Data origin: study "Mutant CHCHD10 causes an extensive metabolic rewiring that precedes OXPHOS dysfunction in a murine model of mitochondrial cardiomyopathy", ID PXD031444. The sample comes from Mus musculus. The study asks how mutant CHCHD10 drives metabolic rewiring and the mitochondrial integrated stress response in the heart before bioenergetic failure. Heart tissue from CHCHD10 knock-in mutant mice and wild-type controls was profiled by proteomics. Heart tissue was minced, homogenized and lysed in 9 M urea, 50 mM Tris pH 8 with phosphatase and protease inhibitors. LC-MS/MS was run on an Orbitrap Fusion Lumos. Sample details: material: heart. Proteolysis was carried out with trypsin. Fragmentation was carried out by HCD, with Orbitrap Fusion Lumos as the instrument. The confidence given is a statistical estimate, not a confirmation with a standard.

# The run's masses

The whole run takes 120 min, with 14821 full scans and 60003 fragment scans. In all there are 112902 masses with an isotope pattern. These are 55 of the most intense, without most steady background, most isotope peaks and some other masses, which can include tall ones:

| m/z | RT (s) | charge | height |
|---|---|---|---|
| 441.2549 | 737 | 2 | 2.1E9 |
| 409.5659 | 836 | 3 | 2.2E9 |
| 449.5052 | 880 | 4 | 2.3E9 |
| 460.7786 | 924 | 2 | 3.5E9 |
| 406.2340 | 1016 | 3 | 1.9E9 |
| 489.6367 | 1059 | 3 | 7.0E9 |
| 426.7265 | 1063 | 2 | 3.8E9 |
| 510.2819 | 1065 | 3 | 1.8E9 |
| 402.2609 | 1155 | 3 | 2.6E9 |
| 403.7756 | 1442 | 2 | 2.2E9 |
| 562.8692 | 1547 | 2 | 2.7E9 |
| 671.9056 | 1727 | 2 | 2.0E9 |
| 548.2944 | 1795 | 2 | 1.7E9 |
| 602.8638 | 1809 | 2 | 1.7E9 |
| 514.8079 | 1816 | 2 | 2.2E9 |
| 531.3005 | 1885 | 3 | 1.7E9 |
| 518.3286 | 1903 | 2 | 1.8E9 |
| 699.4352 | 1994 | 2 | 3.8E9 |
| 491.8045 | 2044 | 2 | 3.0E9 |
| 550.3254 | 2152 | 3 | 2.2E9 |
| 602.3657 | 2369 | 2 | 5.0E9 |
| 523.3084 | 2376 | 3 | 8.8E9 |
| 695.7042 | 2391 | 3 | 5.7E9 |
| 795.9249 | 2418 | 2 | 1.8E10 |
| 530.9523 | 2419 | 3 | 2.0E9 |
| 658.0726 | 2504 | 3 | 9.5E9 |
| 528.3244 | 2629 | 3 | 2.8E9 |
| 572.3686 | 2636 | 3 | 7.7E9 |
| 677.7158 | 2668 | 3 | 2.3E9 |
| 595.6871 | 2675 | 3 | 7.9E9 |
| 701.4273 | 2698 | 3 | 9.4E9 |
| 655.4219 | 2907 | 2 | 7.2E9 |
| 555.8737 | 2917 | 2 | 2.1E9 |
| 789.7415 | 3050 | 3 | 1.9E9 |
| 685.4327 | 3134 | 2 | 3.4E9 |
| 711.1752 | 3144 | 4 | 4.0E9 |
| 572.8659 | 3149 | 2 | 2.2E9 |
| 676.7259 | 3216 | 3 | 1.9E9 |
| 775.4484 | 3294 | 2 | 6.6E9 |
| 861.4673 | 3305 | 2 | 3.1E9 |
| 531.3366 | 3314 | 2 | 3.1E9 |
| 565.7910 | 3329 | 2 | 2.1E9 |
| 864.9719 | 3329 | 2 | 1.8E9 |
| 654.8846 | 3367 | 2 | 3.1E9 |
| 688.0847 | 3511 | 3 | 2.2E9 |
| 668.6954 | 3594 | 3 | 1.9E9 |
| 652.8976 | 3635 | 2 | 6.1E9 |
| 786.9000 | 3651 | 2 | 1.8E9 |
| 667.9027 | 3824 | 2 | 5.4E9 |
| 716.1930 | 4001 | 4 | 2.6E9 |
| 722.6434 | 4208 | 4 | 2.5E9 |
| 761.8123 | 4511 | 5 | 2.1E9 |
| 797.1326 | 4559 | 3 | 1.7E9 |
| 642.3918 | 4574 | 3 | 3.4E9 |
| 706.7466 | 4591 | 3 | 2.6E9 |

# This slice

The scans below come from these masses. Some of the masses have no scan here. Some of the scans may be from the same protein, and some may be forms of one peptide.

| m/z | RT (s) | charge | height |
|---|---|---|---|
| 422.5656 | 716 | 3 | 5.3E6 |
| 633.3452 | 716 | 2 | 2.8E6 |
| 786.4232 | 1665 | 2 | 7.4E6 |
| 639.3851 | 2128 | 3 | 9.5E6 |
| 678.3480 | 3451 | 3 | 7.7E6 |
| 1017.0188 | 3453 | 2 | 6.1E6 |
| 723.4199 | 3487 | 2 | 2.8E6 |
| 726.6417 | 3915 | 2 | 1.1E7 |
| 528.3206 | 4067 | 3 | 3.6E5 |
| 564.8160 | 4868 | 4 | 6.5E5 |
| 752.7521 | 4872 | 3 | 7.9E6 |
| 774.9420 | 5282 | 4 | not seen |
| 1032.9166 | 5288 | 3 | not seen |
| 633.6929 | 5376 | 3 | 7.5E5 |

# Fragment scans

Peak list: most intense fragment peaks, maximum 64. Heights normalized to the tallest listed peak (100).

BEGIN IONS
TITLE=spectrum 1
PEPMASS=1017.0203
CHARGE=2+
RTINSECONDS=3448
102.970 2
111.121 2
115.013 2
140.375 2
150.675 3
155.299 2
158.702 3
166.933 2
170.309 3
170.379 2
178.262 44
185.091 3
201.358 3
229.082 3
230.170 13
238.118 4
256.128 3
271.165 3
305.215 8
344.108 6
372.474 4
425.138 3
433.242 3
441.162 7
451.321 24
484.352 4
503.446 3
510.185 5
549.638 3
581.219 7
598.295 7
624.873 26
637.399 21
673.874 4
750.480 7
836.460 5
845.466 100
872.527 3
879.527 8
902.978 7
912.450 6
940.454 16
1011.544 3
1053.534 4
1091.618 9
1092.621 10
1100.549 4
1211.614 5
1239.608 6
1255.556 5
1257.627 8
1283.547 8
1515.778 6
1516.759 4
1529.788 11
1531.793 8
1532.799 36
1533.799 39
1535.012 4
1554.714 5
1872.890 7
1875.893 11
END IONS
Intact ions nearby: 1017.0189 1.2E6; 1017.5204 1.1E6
Fragment ions: y(1) +K(+304.21) at 451.321, y(2) +W at 637.399, y(3) +I at 750.480, y(4) +E at 879.527, y(7)^2+ +RNV at 624.873, y(12)^2+ at 845.466, y(13)^2+ +D at 902.978, b(2) +(+42.01)-AD at 229.082, b(3) +D at 344.108, b(4) +P at 441.162, b(12) at 1283.547, y(8)-NH3^2+ at 673.874, y(12)-H2O^2+ at 836.460, b(5)-H2O at 510.185, b(6)-H2O at 581.219, a(12) at 1255.556, internal-PS at 185.091, internal-PSA-H2O at 238.118, internal-PSA at 256.128, internal-PSAADR at 598.295, whole tag at 305.215
Best hit: (+42.01)-ADDPSAADRNVEIWK(+304.21) [99%]

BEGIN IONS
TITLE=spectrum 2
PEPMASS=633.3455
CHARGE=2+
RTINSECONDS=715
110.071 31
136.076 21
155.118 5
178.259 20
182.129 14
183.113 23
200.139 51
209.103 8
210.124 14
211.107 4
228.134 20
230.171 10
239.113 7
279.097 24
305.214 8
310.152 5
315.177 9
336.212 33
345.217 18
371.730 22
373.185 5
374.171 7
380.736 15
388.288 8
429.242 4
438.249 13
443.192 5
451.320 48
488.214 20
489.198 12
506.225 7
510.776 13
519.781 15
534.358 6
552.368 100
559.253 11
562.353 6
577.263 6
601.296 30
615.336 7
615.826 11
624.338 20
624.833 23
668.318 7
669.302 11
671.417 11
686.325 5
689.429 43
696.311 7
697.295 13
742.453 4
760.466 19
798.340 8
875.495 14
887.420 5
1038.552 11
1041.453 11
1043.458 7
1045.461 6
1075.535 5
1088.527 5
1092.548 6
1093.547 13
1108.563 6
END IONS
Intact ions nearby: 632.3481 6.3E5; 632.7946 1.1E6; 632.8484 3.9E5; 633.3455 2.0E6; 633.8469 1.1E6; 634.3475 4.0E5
Fragment ions: y(1) +K(+304.21) at 451.320, y(2) +T at 552.368, y(3) +H at 689.429, y(4) +A at 760.466, y(4)^2+ at 380.736, y(5) +D at 875.495, y(5)^2+ at 438.249, y(6) +Y at 1038.552, y(6)^2+ at 519.781, b(2) +QV at 228.134, b(4) +YD at 506.225, b(5) +A at 577.263, y(2)-H2O at 534.358, y(3)-H2O at 671.417, y(4)-H2O at 742.453, y(4)-H2O^2+ at 371.730, y(5)-H2O^2+ at 429.242, y(6)-H2O^2+ at 510.776, b(2)-H2O at 210.124, b(2)-NH3 at 211.107, b(3)-H2O at 373.185, b(3)-NH3 at 374.171, b(4)-H2O at 488.214, b(4)-NH3 at 489.198, b(5)-H2O at 559.253, b(6)-H2O at 696.311, b(6)-NH3 at 697.295, b(7)-NH3 at 798.340, a(2) at 200.139, prec-H2O^2+ at 624.338, prec-NH3^2+ at 624.833, internal-AH at 209.103, internal-HT at 239.113, internal-YD at 279.097, internal-AHT at 310.152, immonium H at 110.071, immonium Y at 136.076, whole tag at 305.214
Best hit: QVYDAHTK(+304.21) [99%]

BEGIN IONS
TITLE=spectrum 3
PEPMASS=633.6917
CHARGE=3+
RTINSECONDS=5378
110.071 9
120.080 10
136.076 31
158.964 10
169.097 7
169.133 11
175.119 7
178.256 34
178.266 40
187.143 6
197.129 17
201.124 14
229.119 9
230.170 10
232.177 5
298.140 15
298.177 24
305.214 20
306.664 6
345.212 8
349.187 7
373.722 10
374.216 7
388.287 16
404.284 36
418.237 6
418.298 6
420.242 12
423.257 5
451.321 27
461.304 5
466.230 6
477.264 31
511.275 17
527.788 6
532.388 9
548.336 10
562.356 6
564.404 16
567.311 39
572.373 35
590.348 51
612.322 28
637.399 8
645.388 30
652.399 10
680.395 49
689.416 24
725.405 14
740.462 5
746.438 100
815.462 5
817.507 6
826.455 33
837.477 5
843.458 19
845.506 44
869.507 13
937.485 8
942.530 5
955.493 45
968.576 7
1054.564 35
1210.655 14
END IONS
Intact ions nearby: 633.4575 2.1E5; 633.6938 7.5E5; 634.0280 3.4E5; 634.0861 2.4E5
Fragment ions: y(1) +R at 175.119, y(3) +QA at 374.216, y(4) +H at 511.275, y(5) +T at 612.322, y(5)^2+ at 306.664, y(6) +L at 725.405, y(7) +T at 826.455, y(8) +E at 955.493, y(9) +V at 1054.564, y(9)^2+ at 527.788, y(11) +GV at 1210.655, b(2) +(+304.21)-GD at 477.264, b(3) +L at 590.348, b(4) +V at 689.416, b(5) +G at 746.438, b(6) +V at 845.506, y(8)-H2O at 937.485, a(3) at 562.356, a(6) at 817.507, internal-DL-CO at 201.124, internal-DL at 229.119, immonium H at 110.071, whole tag at 305.214
Best hit: (+304.21)-GDLVGVVETLTHQAR [98%]

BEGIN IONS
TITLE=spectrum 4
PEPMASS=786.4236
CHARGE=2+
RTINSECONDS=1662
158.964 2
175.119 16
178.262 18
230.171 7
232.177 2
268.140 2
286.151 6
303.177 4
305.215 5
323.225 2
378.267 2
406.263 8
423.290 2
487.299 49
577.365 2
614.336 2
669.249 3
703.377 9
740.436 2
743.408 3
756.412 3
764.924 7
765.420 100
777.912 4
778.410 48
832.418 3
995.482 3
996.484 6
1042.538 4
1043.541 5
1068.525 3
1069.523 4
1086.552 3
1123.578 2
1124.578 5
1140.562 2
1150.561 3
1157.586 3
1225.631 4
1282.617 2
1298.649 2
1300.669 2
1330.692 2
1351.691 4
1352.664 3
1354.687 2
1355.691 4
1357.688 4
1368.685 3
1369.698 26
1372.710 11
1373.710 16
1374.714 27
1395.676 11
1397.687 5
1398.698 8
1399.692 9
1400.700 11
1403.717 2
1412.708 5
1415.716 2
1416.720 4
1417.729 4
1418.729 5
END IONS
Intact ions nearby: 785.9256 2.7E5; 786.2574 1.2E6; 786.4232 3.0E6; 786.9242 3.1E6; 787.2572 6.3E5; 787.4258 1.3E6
Fragment ions: nothing assigned
Best hit: no confident match

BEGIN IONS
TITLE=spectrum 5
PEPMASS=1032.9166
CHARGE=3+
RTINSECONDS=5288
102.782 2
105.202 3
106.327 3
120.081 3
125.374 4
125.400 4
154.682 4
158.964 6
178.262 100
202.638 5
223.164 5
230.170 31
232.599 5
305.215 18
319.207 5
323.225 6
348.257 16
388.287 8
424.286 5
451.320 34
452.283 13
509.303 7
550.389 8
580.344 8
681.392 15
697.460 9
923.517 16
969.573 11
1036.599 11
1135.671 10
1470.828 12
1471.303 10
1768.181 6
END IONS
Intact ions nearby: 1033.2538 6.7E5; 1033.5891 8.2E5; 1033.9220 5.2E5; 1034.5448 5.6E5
Fragment ions: y(1) +K(+304.21) at 451.320, y(2) +V at 550.389, y(3) +F at 697.460, y(6) +GSQ at 969.573, b(1) +(+304.21)-F at 452.283, b(2) +G at 509.303, b(3) +A at 580.344, b(4) +T at 681.392, b(6) +LE at 923.517, b(7) +I at 1036.599, b(8) +V at 1135.671, a(1) at 424.286, immonium F at 120.081, whole tag at 305.215
Best hit: (+304.21)-FGATLEIVTDK(+304.21)SQEGSQFVK(+304.21) [99%]

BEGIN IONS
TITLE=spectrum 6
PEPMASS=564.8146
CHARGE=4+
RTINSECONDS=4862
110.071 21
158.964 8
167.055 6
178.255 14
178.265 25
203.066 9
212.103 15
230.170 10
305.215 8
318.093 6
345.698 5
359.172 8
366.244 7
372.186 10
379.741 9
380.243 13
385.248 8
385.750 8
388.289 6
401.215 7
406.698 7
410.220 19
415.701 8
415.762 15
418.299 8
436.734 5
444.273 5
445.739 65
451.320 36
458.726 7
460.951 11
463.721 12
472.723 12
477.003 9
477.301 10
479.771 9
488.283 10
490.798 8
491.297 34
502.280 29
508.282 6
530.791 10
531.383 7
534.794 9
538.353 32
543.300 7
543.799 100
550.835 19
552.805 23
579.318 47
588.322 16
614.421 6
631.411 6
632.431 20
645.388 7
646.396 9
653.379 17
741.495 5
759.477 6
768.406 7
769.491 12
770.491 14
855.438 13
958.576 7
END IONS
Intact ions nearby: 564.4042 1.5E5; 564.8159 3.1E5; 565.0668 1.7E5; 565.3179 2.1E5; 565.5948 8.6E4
Fragment ions: y(1) +K(+304.21) at 451.320, y(2) +S at 538.353, y(3) +D at 653.379, y(4) +D at 768.406, y(5) +S at 855.438, b(3)^2+ +(+304.21)-FHT at 345.698, b(4)^2+ +E at 410.220, b(5)^2+ +A at 445.739, b(6)^2+ +L at 502.280, b(7)^2+ +T at 552.805, b(8)^2+ +A at 588.322, b(4)-H2O^2+ at 401.215, b(5)-H2O^2+ at 436.734, b(7)-H2O^2+ at 543.799, b(8)-H2O^2+ at 579.318, internal-SD at 203.066, internal-SDD at 318.093, immonium H at 110.071, whole tag at 305.215
Best hit: (+304.21)-FHTEALTALLSDDSK(+304.21) [99%]

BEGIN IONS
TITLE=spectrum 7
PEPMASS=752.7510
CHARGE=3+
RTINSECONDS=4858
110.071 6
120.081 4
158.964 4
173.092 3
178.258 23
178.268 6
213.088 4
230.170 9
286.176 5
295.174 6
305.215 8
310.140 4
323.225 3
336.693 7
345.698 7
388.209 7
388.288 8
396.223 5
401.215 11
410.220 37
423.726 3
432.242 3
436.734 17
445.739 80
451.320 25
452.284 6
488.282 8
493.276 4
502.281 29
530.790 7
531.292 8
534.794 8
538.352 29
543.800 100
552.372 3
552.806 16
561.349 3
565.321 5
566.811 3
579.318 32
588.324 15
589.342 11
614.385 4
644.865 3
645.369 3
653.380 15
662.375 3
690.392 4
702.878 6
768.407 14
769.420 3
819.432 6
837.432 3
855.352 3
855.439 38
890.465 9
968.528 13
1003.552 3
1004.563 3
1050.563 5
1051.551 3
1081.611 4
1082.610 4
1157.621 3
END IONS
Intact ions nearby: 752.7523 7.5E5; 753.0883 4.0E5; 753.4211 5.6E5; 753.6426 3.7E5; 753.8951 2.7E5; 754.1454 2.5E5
The same neutral mass as scan 6, in a different charge state and at about the same time. Shared peaks include that scan's b(6)^2+, b(7)^2+, b(8)^2+, y(1), y(2), y(3), y(4) and y(5).
Fragment ions: y(1) +K(+304.21) at 451.320, y(2) +S at 538.352, y(3) +D at 653.380, y(4) +D at 768.407, y(5) +S at 855.439, y(6) +L at 968.528, y(7) +L at 1081.611, b(1) +(+304.21)-F at 452.284, b(2) +H at 589.342, b(2)^2+ at 295.174, b(3) +T at 690.392, b(3)^2+ at 345.698, b(4) +E at 819.432, b(4)^2+ at 410.220, b(5) +A at 890.465, b(5)^2+ at 445.739, b(6) +L at 1003.552, b(6)^2+ at 502.281, b(7)^2+ +T at 552.806, b(8)^2+ +A at 588.324, b(9)^2+ +L at 644.865, y(5)-H2O at 837.432, b(3)-H2O^2+ at 336.693, b(4)-H2O^2+ at 401.215, b(5)-H2O^2+ at 436.734, b(6)-H2O^2+ at 493.276, b(7)-H2O^2+ at 543.800, b(8)-H2O at 1157.621, b(8)-H2O^2+ at 579.318, a(2) at 561.349, internal-TA at 173.092, internal-ALT at 286.176, immonium H at 110.071, immonium F at 120.081, whole tag at 305.215, b(9)^2+ iso1 at 645.369, b(6) iso1 at 1004.563, y(7) iso1 at 1082.610
Best hit: (+304.21)-FHTEALTALLSDDSK(+304.21) [99%]

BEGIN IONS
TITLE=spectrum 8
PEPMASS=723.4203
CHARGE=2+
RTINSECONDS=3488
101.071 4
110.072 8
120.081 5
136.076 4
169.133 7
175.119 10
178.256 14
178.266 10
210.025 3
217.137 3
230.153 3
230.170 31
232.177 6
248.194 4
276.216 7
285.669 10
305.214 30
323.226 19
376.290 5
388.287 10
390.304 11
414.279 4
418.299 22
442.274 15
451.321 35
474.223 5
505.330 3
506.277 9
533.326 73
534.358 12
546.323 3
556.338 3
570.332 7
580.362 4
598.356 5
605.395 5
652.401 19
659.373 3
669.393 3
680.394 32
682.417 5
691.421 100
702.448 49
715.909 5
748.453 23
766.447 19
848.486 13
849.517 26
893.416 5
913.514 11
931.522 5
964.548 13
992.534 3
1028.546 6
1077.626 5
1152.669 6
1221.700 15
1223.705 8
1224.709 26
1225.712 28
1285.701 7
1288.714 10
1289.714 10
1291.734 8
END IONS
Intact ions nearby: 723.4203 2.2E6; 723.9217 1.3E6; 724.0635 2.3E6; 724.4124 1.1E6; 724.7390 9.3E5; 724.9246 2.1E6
Fragment ions: y(1) +K(+304.21) at 451.321, y(2) +M(+15.99) at 598.356, y(3) +A at 669.393, y(4) +P at 766.447, y(5) +F at 913.514, y(6) +D at 1028.546, b(1) +(+304.21)-L at 418.299, b(2) +D at 533.326, b(3) +F at 680.394, b(5) +PA at 848.486, y(2)-CH4SO at 534.358, y(3)-CH4SO at 605.395, y(4)-CH4SO at 702.448, y(5)-CH4SO at 849.517, y(6)-CH4SO at 964.548, b(6)-CH4SO at 931.522, a(1) at 390.304, a(2) at 505.330, a(3) at 652.401, prec-CH4SO^2+ at 691.421, immonium F at 120.081, whole tag at 305.214
Best hit: (+304.21)-LDFPAM(+15.99)K(+304.21) [99%]

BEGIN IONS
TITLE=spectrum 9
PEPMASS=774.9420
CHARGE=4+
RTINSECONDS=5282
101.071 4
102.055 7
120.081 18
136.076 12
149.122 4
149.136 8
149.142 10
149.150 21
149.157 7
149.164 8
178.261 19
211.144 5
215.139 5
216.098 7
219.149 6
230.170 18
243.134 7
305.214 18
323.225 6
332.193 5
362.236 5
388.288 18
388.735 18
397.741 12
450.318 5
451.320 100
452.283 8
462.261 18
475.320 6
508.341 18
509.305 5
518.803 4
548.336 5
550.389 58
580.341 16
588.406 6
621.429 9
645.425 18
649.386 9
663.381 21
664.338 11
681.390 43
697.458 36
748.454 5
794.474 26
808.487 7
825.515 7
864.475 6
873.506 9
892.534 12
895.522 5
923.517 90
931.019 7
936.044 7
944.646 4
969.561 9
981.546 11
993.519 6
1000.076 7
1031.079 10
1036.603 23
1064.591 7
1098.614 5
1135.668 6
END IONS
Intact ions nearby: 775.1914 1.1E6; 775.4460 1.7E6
The same neutral mass as scan 5, in a different charge state and at about the same time. Shared peaks include scan 5's b(4), b(6), b(7), b(8), y(1), y(2), y(3) and y(6).
Fragment ions: y(1) +K(+304.21) at 451.320, y(2) +V at 550.389, y(3) +F at 697.458, y(4) +Q at 825.515, y(6) +GS at 969.561, y(7) +E at 1098.614, y(10)^2+ +K(+304.21)SQ at 873.506, y(11)^2+ +D at 931.019, y(12)^2+ +T at 981.546, y(13)^2+ +V at 1031.079, b(1) +(+304.21)-F at 452.283, b(2) +G at 509.305, b(3) +A at 580.341, b(4) +T at 681.390, b(5) +L at 794.474, b(6) +E at 923.517, b(7) +I at 1036.603, b(8) +V at 1135.668, b(11)^2+ +TDK(+304.21) at 892.534, b(12)^2+ +S at 936.044, b(13)^2+ +Q at 1000.076, b(14)^2+ +E at 1064.591, y(4)-NH3 at 808.487, y(5)-NH3 at 895.522, b(4)-H2O at 663.381, internal-TL at 215.139, internal-SQ at 216.098, internal-LE at 243.134, internal-DK(+304.21) at 548.336, internal-TDK(+304.21) at 649.386, internal-VTDK(+304.21) at 748.454, immonium Q at 101.071, immonium E at 102.055, immonium F at 120.081, whole tag at 305.214
Best hit: (+304.21)-FGATLEIVTDK(+304.21)SQEGSQFVK(+304.21) [99%]

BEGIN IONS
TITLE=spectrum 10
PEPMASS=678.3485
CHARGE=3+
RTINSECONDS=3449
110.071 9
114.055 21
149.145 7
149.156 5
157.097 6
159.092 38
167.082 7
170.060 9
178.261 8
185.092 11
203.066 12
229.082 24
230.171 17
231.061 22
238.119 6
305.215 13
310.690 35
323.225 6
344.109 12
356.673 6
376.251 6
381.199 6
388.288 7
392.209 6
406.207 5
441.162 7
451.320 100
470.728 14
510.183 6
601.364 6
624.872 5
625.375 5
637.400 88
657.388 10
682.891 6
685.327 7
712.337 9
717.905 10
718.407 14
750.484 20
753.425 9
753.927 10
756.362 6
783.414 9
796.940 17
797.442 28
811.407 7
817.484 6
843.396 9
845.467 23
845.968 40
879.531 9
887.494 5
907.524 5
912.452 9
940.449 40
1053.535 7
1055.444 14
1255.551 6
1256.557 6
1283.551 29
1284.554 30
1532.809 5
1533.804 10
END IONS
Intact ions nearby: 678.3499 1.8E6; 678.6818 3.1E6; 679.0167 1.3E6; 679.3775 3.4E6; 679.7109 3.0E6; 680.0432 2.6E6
The same neutral mass as scan 1, at another charge and at about the same time. The peaks in common include scan 1's b(4), b(12), y(1), y(2), y(3), y(4), y(7)^2+ and y(12)^2+.
Fragment ions: y(1) +K(+304.21) at 451.320, y(2) +W at 637.400, y(3) +I at 750.484, y(4) +E at 879.531, y(7)^2+ +RNV at 624.872, y(9)^2+ +AD at 717.905, y(10)^2+ +A at 753.425, y(11)^2+ +S at 796.940, y(12)^2+ +P at 845.467, b(1) +(+42.01)-A at 114.055, b(2) +D at 229.082, b(3) +D at 344.109, b(4) +P at 441.162, b(10) at 1055.444, b(12) +VE at 1283.551, y(2)-NH3^2+ at 310.690, b(5)-H2O at 510.183, a(12) at 1255.551, internal-PS-CO at 157.097, internal-PS-H2O at 167.082, internal-PS at 185.092, internal-DD-CO at 203.066, internal-DD at 231.061, immonium W at 159.092, whole tag at 305.215, y(7)^2+ iso1 at 625.375, y(9)^2+ iso1 at 718.407, y(10)^2+ iso1 at 753.927, y(11)^2+ iso1 at 797.442, y(12)^2+ iso1 at 845.968, a(12) iso1 at 1256.557, b(12) iso1 at 1284.554
Best hit: (+42.01)-ADDPSAADRNVEIWK(+304.21) [99%]

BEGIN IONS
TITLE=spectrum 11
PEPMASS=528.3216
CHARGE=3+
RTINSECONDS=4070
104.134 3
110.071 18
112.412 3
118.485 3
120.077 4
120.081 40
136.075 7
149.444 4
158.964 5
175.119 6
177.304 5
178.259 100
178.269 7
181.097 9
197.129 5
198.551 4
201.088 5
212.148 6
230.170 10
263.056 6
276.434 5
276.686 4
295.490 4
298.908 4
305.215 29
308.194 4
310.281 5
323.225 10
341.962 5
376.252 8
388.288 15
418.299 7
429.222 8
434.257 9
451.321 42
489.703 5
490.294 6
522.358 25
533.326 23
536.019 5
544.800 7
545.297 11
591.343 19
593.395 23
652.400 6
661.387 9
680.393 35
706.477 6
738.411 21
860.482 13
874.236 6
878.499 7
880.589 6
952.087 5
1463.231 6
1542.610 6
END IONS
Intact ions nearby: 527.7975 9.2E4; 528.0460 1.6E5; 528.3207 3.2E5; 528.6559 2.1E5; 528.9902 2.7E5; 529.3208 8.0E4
Fragment ions: nothing assigned
Best hit: no confident match

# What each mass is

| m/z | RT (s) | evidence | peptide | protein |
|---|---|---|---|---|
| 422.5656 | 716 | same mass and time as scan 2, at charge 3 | QVYDAHTK(+304.21) | Cav1 |
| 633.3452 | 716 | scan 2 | QVYDAHTK(+304.21) | Cav1 |
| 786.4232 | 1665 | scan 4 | not assigned | - |
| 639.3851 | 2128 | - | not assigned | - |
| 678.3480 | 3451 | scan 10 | (+42.01)-ADDPSAADRNVEIWK(+304.21) | Etf1 |
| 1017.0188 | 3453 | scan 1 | (+42.01)-ADDPSAADRNVEIWK(+304.21) | Etf1 |
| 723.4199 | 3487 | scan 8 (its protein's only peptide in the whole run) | (+304.21)-LDFPAM(+15.99)K(+304.21) | Glo1 (rests on one peptide) |
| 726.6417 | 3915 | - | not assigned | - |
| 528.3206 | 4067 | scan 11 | not assigned | - |
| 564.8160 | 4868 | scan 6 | (+304.21)-FHTEALTALLSDDSK(+304.21) | Etf1 |
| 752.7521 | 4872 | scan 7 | (+304.21)-FHTEALTALLSDDSK(+304.21) | Etf1 |
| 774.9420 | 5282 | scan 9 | (+304.21)-FGATLEIVTDK(+304.21)SQEGSQFVK(+304.21) | Etf1 |
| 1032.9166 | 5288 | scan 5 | (+304.21)-FGATLEIVTDK(+304.21)SQEGSQFVK(+304.21) | Etf1 |
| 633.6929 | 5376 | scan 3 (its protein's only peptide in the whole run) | (+304.21)-GDLVGVVETLTHQAR | Pnpla7 (rests on one peptide) |

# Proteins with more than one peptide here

- Scans 1, 5, 6, 7, 9 and 10: 3 peptides of Eukaryotic peptide chain release factor subunit 1 (Etf1, Q8BWY3). These scans cover residues 2-16, 131-145 and 385-404 of its 437 residues.